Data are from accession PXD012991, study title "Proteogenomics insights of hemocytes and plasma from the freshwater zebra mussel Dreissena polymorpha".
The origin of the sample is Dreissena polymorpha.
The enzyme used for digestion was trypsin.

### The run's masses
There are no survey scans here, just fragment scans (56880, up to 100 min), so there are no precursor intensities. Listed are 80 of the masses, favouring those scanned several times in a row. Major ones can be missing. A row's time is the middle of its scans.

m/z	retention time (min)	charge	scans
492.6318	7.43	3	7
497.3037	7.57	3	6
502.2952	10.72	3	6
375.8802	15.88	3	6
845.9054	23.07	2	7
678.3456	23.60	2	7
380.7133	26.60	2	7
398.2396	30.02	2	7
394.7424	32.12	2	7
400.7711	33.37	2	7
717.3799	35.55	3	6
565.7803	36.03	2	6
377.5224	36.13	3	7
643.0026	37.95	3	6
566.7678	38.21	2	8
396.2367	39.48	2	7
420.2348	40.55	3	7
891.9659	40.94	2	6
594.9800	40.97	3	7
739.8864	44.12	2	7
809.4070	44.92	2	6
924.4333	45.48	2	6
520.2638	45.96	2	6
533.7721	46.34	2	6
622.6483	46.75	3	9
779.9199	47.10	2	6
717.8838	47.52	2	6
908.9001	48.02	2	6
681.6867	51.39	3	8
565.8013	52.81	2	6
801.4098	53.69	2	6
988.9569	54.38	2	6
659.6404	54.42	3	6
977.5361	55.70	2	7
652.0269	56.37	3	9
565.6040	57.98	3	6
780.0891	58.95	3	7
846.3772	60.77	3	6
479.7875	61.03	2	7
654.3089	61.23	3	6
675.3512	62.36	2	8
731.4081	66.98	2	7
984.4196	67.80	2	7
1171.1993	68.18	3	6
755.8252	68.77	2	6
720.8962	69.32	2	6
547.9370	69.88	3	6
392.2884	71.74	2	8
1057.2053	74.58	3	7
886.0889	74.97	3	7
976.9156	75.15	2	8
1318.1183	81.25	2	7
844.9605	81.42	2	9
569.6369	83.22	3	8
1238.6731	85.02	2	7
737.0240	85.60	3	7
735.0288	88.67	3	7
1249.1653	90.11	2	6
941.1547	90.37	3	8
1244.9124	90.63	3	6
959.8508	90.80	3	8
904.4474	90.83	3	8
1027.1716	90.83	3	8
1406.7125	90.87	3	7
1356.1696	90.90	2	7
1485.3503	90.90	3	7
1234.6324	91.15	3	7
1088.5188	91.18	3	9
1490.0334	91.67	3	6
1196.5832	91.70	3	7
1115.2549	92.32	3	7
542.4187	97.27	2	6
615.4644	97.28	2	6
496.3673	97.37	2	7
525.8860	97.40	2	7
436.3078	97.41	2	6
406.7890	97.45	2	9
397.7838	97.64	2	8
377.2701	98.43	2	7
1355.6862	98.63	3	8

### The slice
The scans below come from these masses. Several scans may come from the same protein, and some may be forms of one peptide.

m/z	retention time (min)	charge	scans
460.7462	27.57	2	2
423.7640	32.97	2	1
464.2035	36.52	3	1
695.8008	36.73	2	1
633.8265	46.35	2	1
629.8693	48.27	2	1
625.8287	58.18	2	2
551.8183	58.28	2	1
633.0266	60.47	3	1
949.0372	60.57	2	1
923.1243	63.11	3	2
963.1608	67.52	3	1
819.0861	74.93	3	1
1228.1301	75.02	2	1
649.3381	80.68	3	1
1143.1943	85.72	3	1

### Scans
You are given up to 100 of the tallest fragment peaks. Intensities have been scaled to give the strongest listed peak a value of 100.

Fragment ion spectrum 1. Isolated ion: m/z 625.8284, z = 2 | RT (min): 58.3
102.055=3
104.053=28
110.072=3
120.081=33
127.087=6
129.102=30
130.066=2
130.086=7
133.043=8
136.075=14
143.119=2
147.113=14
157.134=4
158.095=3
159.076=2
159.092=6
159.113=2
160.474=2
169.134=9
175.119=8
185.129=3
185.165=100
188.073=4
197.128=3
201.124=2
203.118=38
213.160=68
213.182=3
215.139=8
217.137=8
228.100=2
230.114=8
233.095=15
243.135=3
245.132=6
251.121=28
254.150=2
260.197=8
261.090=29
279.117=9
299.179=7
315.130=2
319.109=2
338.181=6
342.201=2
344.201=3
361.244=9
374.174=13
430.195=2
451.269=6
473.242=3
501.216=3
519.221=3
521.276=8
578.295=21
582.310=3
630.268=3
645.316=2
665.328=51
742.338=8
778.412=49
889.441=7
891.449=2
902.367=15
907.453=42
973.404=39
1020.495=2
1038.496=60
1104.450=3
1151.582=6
Interpreted peaks:
147.113 y1 +K
260.197 y2 +L
361.244 y3 +T
521.276 y4 +C(cam)
578.295 y5 +G
665.328 y6 +S
778.412 y7 +L
907.453 y8 +E
1038.496 y9 +M
1151.582 y10 +L
213.160 b2 +VL
344.201 b3 +M
473.242 b4 +E
129.102 y1-18
130.086 y1-17
889.441 y8-18
185.165 a2
197.128 int(TL-18)
201.124 int(LS)
215.139 int(TL)
217.137 int(LM-28)
233.095 int(ME-28)
243.135 int(EL)
245.132 int(LM)
261.090 int(ME)
319.109 int(GC(cam)T)
374.174 int(LME)
102.055 imm. E
104.053 imm. M
133.043 imm. C(cam)
Candidate sequences: {"VLMELSGC(cam)TLK": "very high"}
From: Vitellogenin domain-containing protein (DPMN_192633, A0A9D4BFA6)

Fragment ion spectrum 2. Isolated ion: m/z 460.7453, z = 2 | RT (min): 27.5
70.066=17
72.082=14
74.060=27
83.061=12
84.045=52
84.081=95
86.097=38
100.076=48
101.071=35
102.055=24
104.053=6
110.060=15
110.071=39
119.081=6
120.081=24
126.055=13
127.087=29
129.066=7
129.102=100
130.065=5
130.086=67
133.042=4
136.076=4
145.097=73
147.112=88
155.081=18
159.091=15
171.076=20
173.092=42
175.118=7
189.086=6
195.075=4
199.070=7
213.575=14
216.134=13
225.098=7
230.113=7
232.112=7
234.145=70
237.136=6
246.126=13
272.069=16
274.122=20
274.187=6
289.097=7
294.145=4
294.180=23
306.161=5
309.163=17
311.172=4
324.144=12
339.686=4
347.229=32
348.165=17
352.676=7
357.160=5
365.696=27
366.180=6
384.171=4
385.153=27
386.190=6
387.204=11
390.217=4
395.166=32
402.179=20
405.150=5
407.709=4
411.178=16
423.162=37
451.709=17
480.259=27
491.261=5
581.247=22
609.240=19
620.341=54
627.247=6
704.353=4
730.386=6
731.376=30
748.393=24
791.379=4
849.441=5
Interpreted peaks:
147.112 y1 +K
234.145 y2 +S
347.229 y3 +L
620.341 y5 +C(cam)L
748.393 y6 +Q
849.441 y7 +T
173.092 b2 +AT
129.102 y1-18
130.086 y1-17
216.134 y2-18
730.386 y6-18
731.376 y6-17
365.696 y6-18^2
155.081 b2-18
145.097 a2
387.204 int(C(cam)LL)
402.179 int(QC(cam)L)
74.060 imm. T
84.045 imm. Q-17
84.081 imm. K-17
86.097 imm. L/I
101.071 imm. Q
133.042 imm. C(cam)
Candidate sequences: {"ATQC(cam)LLSK": "very high"}
From: Vitellogenin domain-containing protein (DPMN_192633, A0A9D4BFA6)
Another precursor seems to contribute: ESSHWFK [z=2] - y2 294.180, y3 480.259, b5 627.247, y5 704.353, y6 791.379

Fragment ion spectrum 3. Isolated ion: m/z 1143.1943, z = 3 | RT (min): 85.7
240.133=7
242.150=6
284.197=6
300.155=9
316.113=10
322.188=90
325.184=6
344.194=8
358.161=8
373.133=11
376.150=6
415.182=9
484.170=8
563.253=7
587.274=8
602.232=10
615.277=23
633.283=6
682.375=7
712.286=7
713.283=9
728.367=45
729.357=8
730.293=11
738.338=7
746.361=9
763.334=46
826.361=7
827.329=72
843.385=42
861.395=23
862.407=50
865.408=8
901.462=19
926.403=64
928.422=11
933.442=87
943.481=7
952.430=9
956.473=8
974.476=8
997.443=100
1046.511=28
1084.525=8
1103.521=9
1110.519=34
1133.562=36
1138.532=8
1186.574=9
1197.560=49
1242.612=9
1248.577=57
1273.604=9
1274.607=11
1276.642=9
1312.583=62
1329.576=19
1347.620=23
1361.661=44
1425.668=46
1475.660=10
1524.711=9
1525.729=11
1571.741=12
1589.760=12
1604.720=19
Interpreted peaks:
322.188 y2 +FR
713.283 y5 +M(ox)ED
827.329 y6 +N
926.403 y7 +V
997.443 y8 +A
1110.519 y9 +L
1197.560 y10 +S
1312.583 y11 +D
1425.668 y12 +L
1524.711 y13 +V
633.283 b5
746.361 b6 +I
861.395 b7 +D
974.476 b8 +L
1103.521 b9 +E
1347.620 b11 +DE
1475.660 b12 +Q
738.338 b12^2
952.430 b16^2
763.334 y6-64
862.407 y7-64
933.442 y8-64
1133.562 y10-64
1248.577 y11-64
1361.661 y12-64
240.133 b2-18
615.277 b5-18
682.375 b6-64
728.367 b6-18
729.357 b6-17
843.385 b7-18
956.473 b8-18
1329.576 b11-18
1571.741 b13-17
1242.612 b22-18^2
242.150 int(QI)
284.197 int(LAV)
300.155 int(IDA)
316.113 int(DAE)
358.161 int(DLE)
373.133 int(DEQ)
376.150 int(M(ox)DL)
415.182 int(DAEV)
Candidate sequences: {"EKM(ox)DLIDLEDEQIDAEVLDSLAVNM(ox)EDFR": "very high"}
From: AAA ATPase AAA+ lid domain-containing protein (DPMN_084469, A0A9D4BIK2)

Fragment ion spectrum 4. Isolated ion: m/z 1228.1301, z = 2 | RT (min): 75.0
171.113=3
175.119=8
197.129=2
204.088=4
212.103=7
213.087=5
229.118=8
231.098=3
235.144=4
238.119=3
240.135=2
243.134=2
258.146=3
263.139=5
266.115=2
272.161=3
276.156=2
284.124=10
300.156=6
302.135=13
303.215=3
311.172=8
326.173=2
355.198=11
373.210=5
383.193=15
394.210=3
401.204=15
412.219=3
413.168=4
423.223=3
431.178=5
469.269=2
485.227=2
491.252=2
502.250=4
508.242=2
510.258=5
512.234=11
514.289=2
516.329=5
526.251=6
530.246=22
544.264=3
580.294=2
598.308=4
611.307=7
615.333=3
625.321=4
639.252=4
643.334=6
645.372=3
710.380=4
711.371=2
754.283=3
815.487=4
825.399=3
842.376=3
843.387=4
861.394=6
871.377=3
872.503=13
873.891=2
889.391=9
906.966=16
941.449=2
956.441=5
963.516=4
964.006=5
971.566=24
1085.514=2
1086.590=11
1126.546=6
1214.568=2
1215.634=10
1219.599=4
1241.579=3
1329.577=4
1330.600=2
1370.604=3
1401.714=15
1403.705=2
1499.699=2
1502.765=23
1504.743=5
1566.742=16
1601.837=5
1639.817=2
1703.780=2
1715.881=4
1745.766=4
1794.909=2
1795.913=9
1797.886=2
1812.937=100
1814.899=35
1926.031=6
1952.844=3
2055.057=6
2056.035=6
Interpreted peaks:
175.119 y1 +R
303.215 y2 +K
516.329 y4 +NV
645.372 y5 +E
815.487 y7 +GL
872.503 y8 +G
971.566 y9 +V
1086.590 y10 +D
1215.634 y11 +E
1401.714 y12 +W
1502.765 y13 +T
1601.837 y14 +V
1715.881 y15 +N
1812.937 y16 +P
906.966 y16^2
1926.031 y17 +I
963.516 y17^2
2055.057 y18 +E
231.098 b2 +ET
302.135 b3 +A
401.204 b4 +V
530.246 b5 +E
643.334 b6 +I
1794.909 y16-18
1795.913 y16-17
213.087 b2-18
284.124 b3-18
383.193 b4-18
512.234 b5-18
625.321 b6-18
1566.742 b14-17
373.210 a4
502.250 a5
615.333 a6
1219.599 parent-17^2
171.113 int(AV)
212.103 int(PN)
229.118 int(VE)
243.134 int(EI)
272.161 int(TAV)
300.156 int(AVE)
311.172 int(PNV)
412.219 int(PNVT)
Candidate sequences: {"ETAVEIPNVTWEDVGGLENVKR": "very high"}
From: AAA ATPase AAA+ lid domain-containing protein (DPMN_084469, A0A9D4BIK2)
Another precursor seems to contribute: YVLDC(cam)THPVEDGIMDVTSFEK [z=2] - b2 263.139, y2 276.156, y3 423.223, b4 491.252, y4 510.258, y5 611.307, y7 825.399, b7 889.391, y8 956.441, b9 1085.514, y10 1126.546, y11 1241.579, b11 1329.577, b15 1745.766

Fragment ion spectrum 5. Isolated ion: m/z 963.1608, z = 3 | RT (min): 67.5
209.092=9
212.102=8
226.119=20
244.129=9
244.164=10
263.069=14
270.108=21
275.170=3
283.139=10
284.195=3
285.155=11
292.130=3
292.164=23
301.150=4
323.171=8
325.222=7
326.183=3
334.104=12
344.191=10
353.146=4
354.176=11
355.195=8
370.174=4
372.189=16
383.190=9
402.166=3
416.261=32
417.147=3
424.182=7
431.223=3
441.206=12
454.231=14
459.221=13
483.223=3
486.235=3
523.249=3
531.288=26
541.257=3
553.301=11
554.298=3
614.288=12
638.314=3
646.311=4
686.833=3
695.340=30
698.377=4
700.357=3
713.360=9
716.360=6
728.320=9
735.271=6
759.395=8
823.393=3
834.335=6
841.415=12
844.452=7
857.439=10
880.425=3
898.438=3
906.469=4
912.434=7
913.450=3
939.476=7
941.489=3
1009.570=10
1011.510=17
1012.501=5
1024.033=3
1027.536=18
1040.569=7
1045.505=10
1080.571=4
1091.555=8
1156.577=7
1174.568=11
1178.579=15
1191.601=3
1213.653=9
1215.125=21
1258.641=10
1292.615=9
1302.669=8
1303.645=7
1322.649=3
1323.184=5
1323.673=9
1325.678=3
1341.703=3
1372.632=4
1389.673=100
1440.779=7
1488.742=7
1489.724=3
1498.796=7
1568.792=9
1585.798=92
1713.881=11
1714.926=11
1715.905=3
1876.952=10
Interpreted peaks:
416.261 y3 +LQR
531.288 y4 +D
646.311 y5 +D
759.395 y6 +L
906.469 y7 +F
1091.555 y9 +QG
1178.579 y10 +S
1292.615 y11 +N
1389.673 y12 +P
695.340 y12^2
1488.742 y13 +V
1585.798 y14 +P
1713.881 y15 +K
857.439 y15^2
1876.952 y16 +Y
1024.033 y18^2 +AV
1080.571 y19^2 +I
1215.125 y22^2 +PGD
1258.641 y23^2 +S
1322.649 y25^2 +GA
244.129 b2 +DK
301.150 b3 +G
372.189 b4 +A
459.221 b5 +S
728.320 b8 +PGD
841.415 b9 +I
912.434 b10 +A
1011.510 b11 +V
1174.568 b12 +Y
1302.669 b13 +K
700.357 b14^2 +P
1498.796 b15 +V
1372.632 y12-17
686.833 y12-17^2
1568.792 y14-17
226.119 b2-18
283.139 b3-18
354.176 b4-18
441.206 b5-18
823.393 b9-18
1156.577 b12-18
344.191 a4
431.223 a5
212.102 int(PN)
270.108 int(PGD)
284.195 int(IAV)
292.164 int(YK)
325.222 int(KPV)
383.190 int(PGDI)
454.231 int(PGDIA)
553.301 int(PGDIAV)
Candidate sequences: {"DKGASPGDIAVYKPVPNSQGFLDDLQR": "very high"}
From: Vitellogenin domain-containing protein (DPMN_192633, A0A9D4BFA6)
Another precursor seems to contribute: M(ox)DATANDVPPQYQVQGFPTIYYKPK [z=3] - y2 244.164, b2 263.069, b3 334.104, y8 1009.570, y10 1213.653, y12 1440.779

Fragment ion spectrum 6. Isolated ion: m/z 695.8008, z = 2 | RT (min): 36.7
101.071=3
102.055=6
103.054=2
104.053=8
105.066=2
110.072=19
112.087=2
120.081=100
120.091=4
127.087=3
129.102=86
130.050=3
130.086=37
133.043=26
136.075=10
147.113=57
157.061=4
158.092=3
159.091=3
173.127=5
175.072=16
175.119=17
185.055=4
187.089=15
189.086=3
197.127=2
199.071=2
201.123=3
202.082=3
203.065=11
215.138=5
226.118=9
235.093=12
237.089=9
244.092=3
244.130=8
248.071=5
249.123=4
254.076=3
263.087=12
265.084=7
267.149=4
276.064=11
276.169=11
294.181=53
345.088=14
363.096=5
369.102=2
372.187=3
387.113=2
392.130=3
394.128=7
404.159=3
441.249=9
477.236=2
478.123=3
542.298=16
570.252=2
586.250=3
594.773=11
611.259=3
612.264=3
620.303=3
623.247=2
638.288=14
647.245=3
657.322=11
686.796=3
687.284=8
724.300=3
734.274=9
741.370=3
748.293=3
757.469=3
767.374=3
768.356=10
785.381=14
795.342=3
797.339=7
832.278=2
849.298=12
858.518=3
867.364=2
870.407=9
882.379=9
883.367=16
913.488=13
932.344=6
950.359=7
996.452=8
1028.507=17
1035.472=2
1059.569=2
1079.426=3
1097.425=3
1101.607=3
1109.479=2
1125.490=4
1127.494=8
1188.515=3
Interpreted peaks:
147.113 y1 +K
294.181 y2 +F
441.249 y3 +F
542.298 y4 +T
657.322 y5 +D
785.381 y6 +Q
913.488 y7 +K
1028.507 y8 +D
1188.515 y9 +C(cam)
594.773 y9^2
638.288 y10^2 +S
203.065 b2 +DS
363.096 b3 +C(cam)
478.123 b4 +D
734.274 b6 +KQ
849.298 b7 +D
950.359 b8 +T
1097.425 b9 +F
129.102 y1-18
130.086 y1-17
276.169 y2-18
767.374 y6-18
768.356 y6-17
586.250 y9-17^2
185.055 b2-18
345.088 b3-18
832.278 b7-17
932.344 b8-18
1079.426 b9-18
175.072 a2
686.796 parent-18^2
687.284 parent-17^2
244.092 int(QD)
244.130 int(DK)
248.071 int(SC(cam))
249.123 int(TF)
276.064 int(C(cam)D)
372.187 int(DKQ)
404.159 int(C(cam)DK)
101.071 imm. Q
120.081 imm. F
133.043 imm. C(cam)
Candidate sequences: {"DSC(cam)DKQDTFFK": "very high"}
From: Vitellogenin domain-containing protein (DPMN_192633, A0A9D4BFA6)

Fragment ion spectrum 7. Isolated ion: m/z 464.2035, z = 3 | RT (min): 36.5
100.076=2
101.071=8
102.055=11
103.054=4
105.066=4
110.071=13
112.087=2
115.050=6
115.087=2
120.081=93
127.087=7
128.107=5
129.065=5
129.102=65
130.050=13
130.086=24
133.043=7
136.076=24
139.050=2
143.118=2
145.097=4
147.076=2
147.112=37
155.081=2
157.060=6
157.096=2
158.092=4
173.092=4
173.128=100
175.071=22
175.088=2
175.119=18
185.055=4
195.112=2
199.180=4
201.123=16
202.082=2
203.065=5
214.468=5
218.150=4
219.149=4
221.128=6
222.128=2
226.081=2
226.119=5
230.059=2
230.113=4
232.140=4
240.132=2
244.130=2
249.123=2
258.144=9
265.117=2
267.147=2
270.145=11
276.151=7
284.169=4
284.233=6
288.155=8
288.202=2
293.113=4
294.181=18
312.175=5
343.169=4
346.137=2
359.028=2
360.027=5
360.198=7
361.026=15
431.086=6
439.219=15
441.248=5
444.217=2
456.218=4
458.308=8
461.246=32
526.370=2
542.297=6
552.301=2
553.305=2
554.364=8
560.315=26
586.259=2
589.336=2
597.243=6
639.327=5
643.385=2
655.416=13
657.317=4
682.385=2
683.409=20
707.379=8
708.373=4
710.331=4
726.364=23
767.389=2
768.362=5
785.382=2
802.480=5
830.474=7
Same neutral mass as scan 6, in a different charge state and at about the same time. Recurring here: that scan's b2, y1, y2, y3, y4, y5 and y6.
Interpreted peaks:
147.112 y1 +K
294.181 y2 +F
441.248 y3 +F
221.128 y3^2
542.297 y4 +T
657.317 y5 +D
785.382 y6 +Q
203.065 b2 +DS
129.102 y1-18
130.086 y1-17
768.362 y6-17
586.259 y9-17^2
185.055 b2-18
175.071 a2
101.071 imm. Q
120.081 imm. F
133.043 imm. C(cam)
Candidate sequences: {"DSC(cam)DKQDTFFK": "very high"}
From: Vitellogenin domain-containing protein (DPMN_192633, A0A9D4BFA6)
Another precursor seems to contribute: SLSSIYEK [z=2] - b2 201.123, b3 288.155, y3 439.219, y4 552.301, y6 726.364

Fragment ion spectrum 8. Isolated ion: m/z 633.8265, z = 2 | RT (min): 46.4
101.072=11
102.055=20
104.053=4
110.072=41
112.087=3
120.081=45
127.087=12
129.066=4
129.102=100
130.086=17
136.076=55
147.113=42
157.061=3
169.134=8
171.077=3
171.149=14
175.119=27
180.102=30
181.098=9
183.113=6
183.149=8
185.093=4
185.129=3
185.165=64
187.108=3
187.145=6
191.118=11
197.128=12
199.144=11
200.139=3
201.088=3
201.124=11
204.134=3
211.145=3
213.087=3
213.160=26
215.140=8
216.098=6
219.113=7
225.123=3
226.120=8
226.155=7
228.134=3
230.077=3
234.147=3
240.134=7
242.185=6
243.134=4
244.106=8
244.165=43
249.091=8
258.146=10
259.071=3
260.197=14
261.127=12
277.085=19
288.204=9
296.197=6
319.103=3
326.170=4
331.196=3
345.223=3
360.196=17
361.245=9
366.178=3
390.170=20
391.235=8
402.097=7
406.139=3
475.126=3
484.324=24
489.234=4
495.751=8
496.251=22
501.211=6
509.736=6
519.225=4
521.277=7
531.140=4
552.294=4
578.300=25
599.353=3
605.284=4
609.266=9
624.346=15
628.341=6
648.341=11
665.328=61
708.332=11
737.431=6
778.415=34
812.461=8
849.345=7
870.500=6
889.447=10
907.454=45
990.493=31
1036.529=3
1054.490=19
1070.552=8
Compared with scan 1, this peptide measures about 16.00 Da heavier. Shared peaks include scan 1's y1, y2, y3, y4, y5, y6, y7 and y8. Moved by the same mass: scan 1's b3 to 360.196, b4 to 489.234, y9 to 1054.490.
Interpreted peaks:
147.113 y1 +K
260.197 y2 +L
361.245 y3 +T
521.277 y4 +C(cam)
578.300 y5 +G
665.328 y6 +S
778.415 y7 +L
907.454 y8 +E
1054.490 y9 +M(ox)
213.160 b2 +VL
360.196 b3 +M(ox)
489.234 b4 +E
129.102 y1-18
130.086 y1-17
242.185 y2-18
889.447 y8-18
990.493 y9-64
296.197 b3-64
185.165 a2
240.134 int(LSG-18)
258.146 int(LSG)
390.170 int(LM(ox)E)
406.139 int(SGC(cam)T)
102.055 imm. E
104.053 imm. M
Candidate sequences: {"VLM(ox)ELSGC(cam)TLK": "very high"}
From: Vitellogenin domain-containing protein (DPMN_192633, A0A9D4BFA6)

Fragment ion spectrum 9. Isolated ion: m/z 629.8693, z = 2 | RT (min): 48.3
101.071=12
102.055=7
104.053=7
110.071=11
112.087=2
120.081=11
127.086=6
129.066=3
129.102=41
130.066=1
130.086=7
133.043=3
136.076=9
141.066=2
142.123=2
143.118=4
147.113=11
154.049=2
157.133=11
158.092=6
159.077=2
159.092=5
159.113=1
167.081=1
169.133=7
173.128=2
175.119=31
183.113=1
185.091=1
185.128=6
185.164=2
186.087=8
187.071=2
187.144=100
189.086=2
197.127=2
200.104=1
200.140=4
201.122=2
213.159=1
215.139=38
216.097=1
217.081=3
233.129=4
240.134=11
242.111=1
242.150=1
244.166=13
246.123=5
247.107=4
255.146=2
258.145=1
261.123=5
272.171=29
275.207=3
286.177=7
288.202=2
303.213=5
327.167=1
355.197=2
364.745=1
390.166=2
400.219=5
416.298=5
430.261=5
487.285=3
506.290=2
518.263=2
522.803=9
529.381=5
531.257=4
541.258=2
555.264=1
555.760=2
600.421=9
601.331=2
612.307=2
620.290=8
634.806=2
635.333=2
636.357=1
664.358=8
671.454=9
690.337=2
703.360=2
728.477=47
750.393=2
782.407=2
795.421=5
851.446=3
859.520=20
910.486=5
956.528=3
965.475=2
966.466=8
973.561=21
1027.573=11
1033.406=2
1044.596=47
Interpreted peaks:
175.119 y1 +R
303.213 y2 +K
416.298 y3 +I
529.381 y4 +L
600.421 y5 +A
671.454 y6 +A
728.477 y7 +G
364.745 y7^2
859.520 y8 +M
430.261 y8^2
973.561 y9 +N
487.285 y9^2
1044.596 y10 +A
522.803 y10^2
215.139 b2 +TI
286.177 b3 +A
400.219 b4 +N
531.257 b5 +M
956.528 b10
158.092 y1-17
1027.573 y10-17
197.127 b2-18
187.144 a2
101.071 int(GA-28)
129.066 int(GA)
157.133 int(IA-28)
185.128 int(IA)
186.087 int(AN)
200.104 int(GAA)
104.053 imm. M
112.087 imm. R-17
Candidate sequences: {"TIANMGAALIKR": "very high"}
From: Vitellogenin domain-containing protein (DPMN_192633, A0A9D4BFA6)

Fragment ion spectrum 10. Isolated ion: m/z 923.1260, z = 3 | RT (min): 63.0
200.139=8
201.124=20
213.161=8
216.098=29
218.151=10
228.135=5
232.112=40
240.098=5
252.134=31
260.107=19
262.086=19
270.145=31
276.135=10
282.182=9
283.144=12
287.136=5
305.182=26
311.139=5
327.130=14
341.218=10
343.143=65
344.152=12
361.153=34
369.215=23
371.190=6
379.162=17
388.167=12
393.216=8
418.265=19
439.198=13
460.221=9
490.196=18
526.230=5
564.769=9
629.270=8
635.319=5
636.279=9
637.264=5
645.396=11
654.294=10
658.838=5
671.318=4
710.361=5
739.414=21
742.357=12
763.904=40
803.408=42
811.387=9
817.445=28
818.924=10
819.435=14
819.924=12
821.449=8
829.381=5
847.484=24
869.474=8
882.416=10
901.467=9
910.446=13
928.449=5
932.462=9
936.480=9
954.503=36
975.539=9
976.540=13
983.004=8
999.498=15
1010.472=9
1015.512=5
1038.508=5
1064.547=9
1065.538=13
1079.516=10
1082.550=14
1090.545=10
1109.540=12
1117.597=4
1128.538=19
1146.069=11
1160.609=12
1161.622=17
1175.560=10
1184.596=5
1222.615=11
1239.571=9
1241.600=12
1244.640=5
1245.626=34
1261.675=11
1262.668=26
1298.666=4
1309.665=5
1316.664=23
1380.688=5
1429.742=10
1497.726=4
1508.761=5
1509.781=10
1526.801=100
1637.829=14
Interpreted peaks:
218.151 y2 +AK
305.182 y3 +S
418.265 y4 +L
645.396 y6 +QV
817.445 y8 +GD
954.503 y9 +H
1082.550 y10 +Q
1245.626 y11 +Y
1316.664 y12 +A
658.838 y12^2
1429.742 y13 +L
1526.801 y14 +P
763.904 y14^2
901.467 y16^2 +FQ
983.004 y17^2 +Y
1090.545 y19^2 +SQ
201.124 b2 +VT
361.153 b3 +C(cam)
460.221 b4 +V
1175.560 b20^2
200.139 y2-18
1064.547 y10-18
1065.538 y10-17
1298.666 y12-18
1509.781 y14-17
1637.829 y15-17
818.924 y15-18^2
1038.508 y18-17^2
1146.069 y20-17^2
343.143 b3-18
213.161 int(VL)
216.098 int(QS)
228.135 int(VQ)
232.112 int(C(cam)V-28)
260.107 int(C(cam)V)
262.086 int(TC(cam))
276.135 int(FQ)
282.182 int(PLA)
283.144 int(YF-28)
311.139 int(YF)
341.218 int(QVL)
379.162 int(SQY)
388.167 int(C(cam)VQ)
439.198 int(QYF)
526.230 int(SQYF)
710.361 int(PLAYQH)
Candidate sequences: {"VTC(cam)VQSQYFQPLAYQHGDQVLSAK": "very high"}
From: Vitellogenin domain-containing protein (DPMN_192633, A0A9D4BFA6)
Another precursor seems to contribute: AYHEQLSVAEITNAC(cam)FEPANQM(ox)VK [z=3] - y3 393.216, b5 629.270, y5 635.319, b6 742.357, y7 803.408, b7 829.381, b8 928.449, b9 999.498, y9 1079.516, b10 1128.538

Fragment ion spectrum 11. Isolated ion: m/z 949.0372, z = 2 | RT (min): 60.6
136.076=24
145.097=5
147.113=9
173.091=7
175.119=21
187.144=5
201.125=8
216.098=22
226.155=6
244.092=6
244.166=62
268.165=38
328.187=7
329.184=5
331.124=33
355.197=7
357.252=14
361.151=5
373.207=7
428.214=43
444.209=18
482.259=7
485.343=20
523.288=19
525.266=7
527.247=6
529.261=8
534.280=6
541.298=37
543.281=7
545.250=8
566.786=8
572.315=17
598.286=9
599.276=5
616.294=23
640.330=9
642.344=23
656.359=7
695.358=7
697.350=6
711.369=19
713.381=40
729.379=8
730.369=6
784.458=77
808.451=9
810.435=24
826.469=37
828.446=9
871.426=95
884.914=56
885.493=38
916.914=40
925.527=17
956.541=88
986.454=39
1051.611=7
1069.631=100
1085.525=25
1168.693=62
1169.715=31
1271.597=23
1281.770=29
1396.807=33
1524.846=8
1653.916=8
Interpreted peaks:
147.113 y1 +K
244.166 y2 +P
357.252 y3 +L
485.343 y4 +K
784.458 y7 +PSD
885.493 y8 +T
956.541 y9 +A
1069.631 y10 +L
1168.693 y11 +V
1281.770 y12 +L
1396.807 y13 +D
1524.846 y14 +Q
173.091 b2 +AT
373.207 b4 +IS
616.294 b6 +QD
729.379 b7 +L
828.446 b8 +V
1653.916 b16
226.155 y2-18
1051.611 y10-18
268.165 b3-18
355.197 b4-18
598.286 b6-18
599.276 b6-17
711.369 b7-18
810.435 b8-18
145.097 a2
201.125 int(IS)
216.098 int(SQ)
244.092 int(QD)
328.187 int(DLV)
329.184 int(ISQ)
331.124 int(SQD)
428.214 int(PSDK)
444.209 int(ISQD)
541.298 int(PSDKL)
Candidate sequences: {"ATISQDLVLATPSDKLPK": "very high"}
From: Vitellogenin domain-containing protein (DPMN_192633, A0A9D4BFA6)

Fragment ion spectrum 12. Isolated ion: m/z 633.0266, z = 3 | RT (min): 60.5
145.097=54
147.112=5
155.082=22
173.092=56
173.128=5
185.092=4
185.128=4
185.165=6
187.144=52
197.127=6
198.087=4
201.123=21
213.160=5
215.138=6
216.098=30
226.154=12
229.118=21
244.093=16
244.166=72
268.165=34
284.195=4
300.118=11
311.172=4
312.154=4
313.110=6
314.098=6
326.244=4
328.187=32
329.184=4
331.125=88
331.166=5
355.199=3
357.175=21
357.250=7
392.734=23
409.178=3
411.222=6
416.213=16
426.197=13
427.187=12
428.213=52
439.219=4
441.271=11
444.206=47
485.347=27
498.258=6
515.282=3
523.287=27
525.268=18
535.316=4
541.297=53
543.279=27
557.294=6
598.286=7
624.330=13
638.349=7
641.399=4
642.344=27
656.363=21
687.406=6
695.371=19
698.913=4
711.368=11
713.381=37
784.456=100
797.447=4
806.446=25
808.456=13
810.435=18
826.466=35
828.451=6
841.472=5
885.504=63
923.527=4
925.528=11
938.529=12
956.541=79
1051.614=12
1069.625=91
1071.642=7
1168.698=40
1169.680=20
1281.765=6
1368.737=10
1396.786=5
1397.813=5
Same neutral mass as scan 11, in a different charge state and at about the same time. Shared peaks include scan 11's y4, y7, y8, y9, y10, y11, y12 and y13.
Interpreted peaks:
147.112 y1 +K
244.166 y2 +P
357.250 y3 +L
485.347 y4 +K
687.406 y6 +SD
784.456 y7 +P
392.734 y7^2
885.504 y8 +T
956.541 y9 +A
1069.625 y10 +L
535.316 y10^2
1168.698 y11 +V
1281.765 y12 +L
641.399 y12^2
1396.786 y13 +D
698.913 y13^2
806.446 y15^2 +SQ
173.092 b2 +AT
828.451 b8
226.154 y2-18
938.529 y9-18
1051.614 y10-18
797.447 y15-18^2
155.082 b2-18
268.165 b3-18
355.199 b4-18
598.286 b6-18
711.368 b7-18
810.435 b8-18
923.527 b9-18
145.097 a2
173.128 int(IS-28)
185.092 int(PS)
185.128 int(LA)
185.165 int(LV-28)
187.144 int(TI-28)
197.127 int(TI-18)
198.087 int(SQ-18)
201.123 int(IS)
213.160 int(LV)
215.138 int(TI)
216.098 int(SQ)
229.118 int(DL)
244.093 int(QD)
284.195 int(VLA)
300.118 int(PSD)
311.172 int(ISQ-18)
326.244 int(LVL)
328.187 int(DLV)
329.184 int(ISQ)
331.125 int(SQD)
357.175 int(QDL)
428.213 int(PSDK)
441.271 int(DLVL)
444.206 int(ISQD)
541.297 int(PSDKL)
638.349 int(PSDKLP)
Candidate sequences: {"ATISQDLVLATPSDKLPK": "very high"}
From: Vitellogenin domain-containing protein (DPMN_192633, A0A9D4BFA6)

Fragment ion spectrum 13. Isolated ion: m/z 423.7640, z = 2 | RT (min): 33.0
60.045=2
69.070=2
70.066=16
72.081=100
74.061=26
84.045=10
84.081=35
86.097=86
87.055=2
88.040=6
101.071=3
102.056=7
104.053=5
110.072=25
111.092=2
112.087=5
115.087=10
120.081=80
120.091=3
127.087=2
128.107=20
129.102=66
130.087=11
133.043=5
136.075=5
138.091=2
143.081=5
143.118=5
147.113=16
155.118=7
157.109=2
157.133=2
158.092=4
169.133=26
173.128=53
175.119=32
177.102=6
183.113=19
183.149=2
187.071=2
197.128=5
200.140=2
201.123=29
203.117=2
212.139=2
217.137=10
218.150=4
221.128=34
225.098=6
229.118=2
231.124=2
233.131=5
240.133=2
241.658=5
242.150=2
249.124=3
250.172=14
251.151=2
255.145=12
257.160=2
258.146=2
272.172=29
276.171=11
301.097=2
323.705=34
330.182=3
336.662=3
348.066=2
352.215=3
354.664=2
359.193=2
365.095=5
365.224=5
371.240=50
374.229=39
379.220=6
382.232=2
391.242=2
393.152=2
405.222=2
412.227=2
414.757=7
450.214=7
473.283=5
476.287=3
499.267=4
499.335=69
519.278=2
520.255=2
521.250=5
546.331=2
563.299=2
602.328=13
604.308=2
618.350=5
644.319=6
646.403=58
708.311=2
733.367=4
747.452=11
Interpreted peaks:
175.119 y1 +R
272.172 y2 +P
371.240 y3 +V
499.335 y4 +K
250.172 y4^2
646.403 y5 +F
323.705 y5^2
747.452 y6 +T
374.229 y6^2
201.123 b2 +VT
476.287 b4 +FK
157.109 y1-18
158.092 y1-17
255.145 y2-17
241.658 y4-17^2
365.224 y6-18^2
183.113 b2-18
330.182 b3-18
173.128 a2
414.757 parent-18^2
169.133 int(VP-28)
197.128 int(VP)
221.128 int(TF-28)
249.124 int(TF)
276.171 int(FK)
70.066 imm. P
72.081 imm. V
74.061 imm. T
84.081 imm. K-17
112.087 imm. R-17
120.081 imm. F
Candidate sequences: {"VTFKVPR": "very high"}
From: Vitellogenin domain-containing protein (DPMN_192633, A0A9D4BFA6)

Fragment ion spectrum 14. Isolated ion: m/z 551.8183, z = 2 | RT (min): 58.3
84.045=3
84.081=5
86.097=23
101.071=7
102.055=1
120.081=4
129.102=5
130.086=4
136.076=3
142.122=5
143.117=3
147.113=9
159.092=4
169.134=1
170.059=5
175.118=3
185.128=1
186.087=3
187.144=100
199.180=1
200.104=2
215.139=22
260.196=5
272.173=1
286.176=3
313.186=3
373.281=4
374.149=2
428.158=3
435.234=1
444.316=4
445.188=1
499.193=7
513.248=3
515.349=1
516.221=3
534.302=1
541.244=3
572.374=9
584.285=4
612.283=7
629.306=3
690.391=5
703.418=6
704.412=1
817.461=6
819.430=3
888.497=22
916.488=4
Compared with scan 9, the neutral mass is about 156.10 Da lighter. Recurring here: that scan's b2 and b3. Moved by the same mass: scan 9's y2 to 147.113 (y1 here), y3 to 260.196 (y2 here), y4 to 373.281 (y3 here), y5 to 444.316 (y4 here), y6 to 515.349 (y5 here).
Interpreted peaks:
147.113 y1 +K
260.196 y2 +I
373.281 y3 +L
444.316 y4 +A
515.349 y5 +A
572.374 y6 +G
703.418 y7 +M
817.461 y8 +N
888.497 y9 +A
215.139 b2 +TI
286.176 b3 +A
129.102 y1-18
130.086 y1-17
513.248 b5-18
187.144 a2
185.128 int(IA)
186.087 int(AN)
200.104 int(GAA)
313.186 int(GAAL)
374.149 int(ANMG)
84.081 imm. K-17
86.097 imm. L/I
Candidate sequences: {"TIANMGAALIK": "very high"}
From: Vitellogenin domain-containing protein (DPMN_192633, A0A9D4BFA6)
Another precursor seems to contribute: WPEGVVPYR [z=2] - y1 175.118, y3 435.234, y4 534.302, y6 690.391, y7 819.430, y8 916.488

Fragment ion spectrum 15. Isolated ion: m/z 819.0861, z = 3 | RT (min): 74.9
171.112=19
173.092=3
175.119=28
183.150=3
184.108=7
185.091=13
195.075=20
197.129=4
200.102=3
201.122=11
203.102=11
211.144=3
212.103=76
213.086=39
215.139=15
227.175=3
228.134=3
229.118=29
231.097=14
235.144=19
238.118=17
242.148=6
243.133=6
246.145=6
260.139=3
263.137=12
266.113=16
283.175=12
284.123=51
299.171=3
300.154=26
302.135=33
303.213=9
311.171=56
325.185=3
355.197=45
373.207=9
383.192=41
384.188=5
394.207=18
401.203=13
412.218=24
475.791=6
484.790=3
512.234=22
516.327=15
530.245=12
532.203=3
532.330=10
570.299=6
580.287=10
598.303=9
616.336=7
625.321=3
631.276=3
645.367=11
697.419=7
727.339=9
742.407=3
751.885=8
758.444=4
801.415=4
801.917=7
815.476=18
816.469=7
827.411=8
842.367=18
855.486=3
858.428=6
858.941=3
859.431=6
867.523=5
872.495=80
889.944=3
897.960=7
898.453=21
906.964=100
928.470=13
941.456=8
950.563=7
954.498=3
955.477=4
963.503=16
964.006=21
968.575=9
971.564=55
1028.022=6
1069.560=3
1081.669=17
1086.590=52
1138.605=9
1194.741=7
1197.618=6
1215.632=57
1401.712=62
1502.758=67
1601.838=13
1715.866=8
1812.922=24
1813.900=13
Same neutral mass as scan 4, in a different charge state and at about the same time. Recurring here: that scan's y11, y12, y13, y14, y15, y16, y16^2 and y17^2.
Interpreted peaks:
175.119 y1 +R
303.213 y2 +K
516.327 y4 +NV
645.367 y5 +E
758.444 y6 +L
815.476 y7 +G
872.495 y8 +G
971.564 y9 +V
1086.590 y10 +D
1215.632 y11 +E
1401.712 y12 +W
1502.758 y13 +T
751.885 y13^2
1601.838 y14 +V
801.415 y14^2
1715.866 y15 +N
1812.922 y16 +P
906.964 y16^2
963.503 y17^2 +I
1028.022 y18^2 +E
231.097 b2 +ET
302.135 b3 +A
401.203 b4 +V
530.245 b5 +E
1069.560 y10-17
1197.618 y11-18
897.960 y16-18^2
898.453 y16-17^2
954.498 y17-18^2
213.086 b2-18
284.123 b3-18
383.192 b4-18
512.234 b5-18
625.321 b6-18
203.102 a2
373.207 a4
171.112 int(AV)
173.092 int(TA)
183.150 int(IP-28)
184.108 int(PN-28)
201.122 int(VT)
211.144 int(IP)
212.103 int(PN)
215.139 int(EI-28)
228.134 int(GGL)
229.118 int(VE)
243.133 int(EI)
300.154 int(AVE)
311.171 int(PNV)
325.185 int(IPN)
412.218 int(PNVT)
532.203 int(TWED)
727.339 int(PNVTWE)
801.917 y14^2 M+1
964.006 y17^2 M+1
Candidate sequences: {"ETAVEIPNVTWEDVGGLENVKR": "very high"}
From: AAA ATPase AAA+ lid domain-containing protein (DPMN_084469, A0A9D4BIK2)

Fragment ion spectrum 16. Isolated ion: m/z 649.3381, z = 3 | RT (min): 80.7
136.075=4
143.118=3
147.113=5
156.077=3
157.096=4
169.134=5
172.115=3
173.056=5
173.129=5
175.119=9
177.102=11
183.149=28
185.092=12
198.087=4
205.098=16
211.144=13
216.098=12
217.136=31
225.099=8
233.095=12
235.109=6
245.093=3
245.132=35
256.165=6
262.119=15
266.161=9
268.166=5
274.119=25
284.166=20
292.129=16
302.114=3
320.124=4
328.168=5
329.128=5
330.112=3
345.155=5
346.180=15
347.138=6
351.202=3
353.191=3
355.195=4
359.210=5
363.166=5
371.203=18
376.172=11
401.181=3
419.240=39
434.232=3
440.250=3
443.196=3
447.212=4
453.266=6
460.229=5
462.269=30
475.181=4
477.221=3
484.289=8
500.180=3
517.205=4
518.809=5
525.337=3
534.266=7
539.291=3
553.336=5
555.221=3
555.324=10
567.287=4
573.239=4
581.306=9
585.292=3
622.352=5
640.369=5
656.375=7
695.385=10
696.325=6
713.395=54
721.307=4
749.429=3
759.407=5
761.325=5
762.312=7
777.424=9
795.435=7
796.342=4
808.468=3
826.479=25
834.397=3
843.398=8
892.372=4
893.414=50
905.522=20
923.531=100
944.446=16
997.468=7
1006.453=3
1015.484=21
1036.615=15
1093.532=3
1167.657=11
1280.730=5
Interpreted peaks:
147.113 y1 +K
371.203 y3 +SH
484.289 y4 +L
555.324 y5 +A
656.375 y6 +T
713.395 y7 +G
826.479 y8 +L
923.531 y9 +P
462.269 y9^2
1036.615 y10 +L
518.809 y10^2
1167.657 y11 +M
1280.730 y12 +L
173.056 b2 +GD
320.124 b3 +F
266.161 y2-18
353.191 y3-18
177.102 y3-18^2
695.385 y7-18
808.468 y8-18
905.522 y9-18
453.266 y9-18^2
302.114 b3-18
517.205 b5-18
761.325 b7-18
762.312 b7-17
892.372 b8-18
292.129 a3
268.166 int(PLG)
328.168 int(TML-18)
329.128 int(NTM-18)
345.155 int(FNT-18)
346.180 int(TML)
347.138 int(NTM)
363.166 int(FNT)
376.172 int(MLM)
440.250 int(PLGTA)
477.221 int(TMLM)
553.336 int(PLGTAL)
Candidate sequences: {"GDFNTMLMLPLGTALSHK": "high"}
From: Vitellogenin domain-containing protein (DPMN_192633, A0A9D4BFA6)

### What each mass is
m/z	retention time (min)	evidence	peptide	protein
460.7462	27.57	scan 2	ATQC(cam)LLSK	Vitellogenin domain-containing protein (A0A9D4BFA6)
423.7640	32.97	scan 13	VTFKVPR	Vitellogenin domain-containing protein (A0A9D4BFA6)
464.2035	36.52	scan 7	DSC(cam)DKQDTFFK	Vitellogenin domain-containing protein (A0A9D4BFA6)
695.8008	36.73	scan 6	DSC(cam)DKQDTFFK	Vitellogenin domain-containing protein (A0A9D4BFA6)
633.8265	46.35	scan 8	VLM(ox)ELSGC(cam)TLK	Vitellogenin domain-containing protein (A0A9D4BFA6)
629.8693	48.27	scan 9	TIANMGAALIKR	Vitellogenin domain-containing protein (A0A9D4BFA6)
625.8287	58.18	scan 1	VLMELSGC(cam)TLK	Vitellogenin domain-containing protein (A0A9D4BFA6)
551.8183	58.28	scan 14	TIANMGAALIK	Vitellogenin domain-containing protein (A0A9D4BFA6)
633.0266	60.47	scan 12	ATISQDLVLATPSDKLPK	Vitellogenin domain-containing protein (A0A9D4BFA6)
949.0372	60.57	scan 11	ATISQDLVLATPSDKLPK	Vitellogenin domain-containing protein (A0A9D4BFA6)
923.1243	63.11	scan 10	VTC(cam)VQSQYFQPLAYQHGDQVLSAK	Vitellogenin domain-containing protein (A0A9D4BFA6)
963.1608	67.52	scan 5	DKGASPGDIAVYKPVPNSQGFLDDLQR	Vitellogenin domain-containing protein (A0A9D4BFA6)
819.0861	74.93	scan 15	ETAVEIPNVTWEDVGGLENVKR	AAA ATPase AAA+ lid domain-containing protein (A0A9D4BIK2)
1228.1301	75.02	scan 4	ETAVEIPNVTWEDVGGLENVKR	AAA ATPase AAA+ lid domain-containing protein (A0A9D4BIK2)
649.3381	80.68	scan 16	GDFNTMLMLPLGTALSHK	Vitellogenin domain-containing protein (A0A9D4BFA6)
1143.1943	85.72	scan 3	EKM(ox)DLIDLEDEQIDAEVLDSLAVNM(ox)EDFR	AAA ATPase AAA+ lid domain-containing protein (A0A9D4BIK2)

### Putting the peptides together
- Scans 1, 2, 5, 6, 7, 8, 9, 10, 11, 12, 13, 14 and 16: 10 peptides of Vitellogenin domain-containing protein (DPMN_192633, A0A9D4BFA6). These scans cover residues 36-46, 79-85, 89-99, 102-128, 267-308, 453-470, 517-528 and 543-550 of its 1555 residues.
- Scans 3, 4 and 15: 2 peptides of AAA ATPase AAA+ lid domain-containing protein (DPMN_084469, A0A9D4BIK2). These scans cover residues 78-106 and 119-140 of its 171 residues.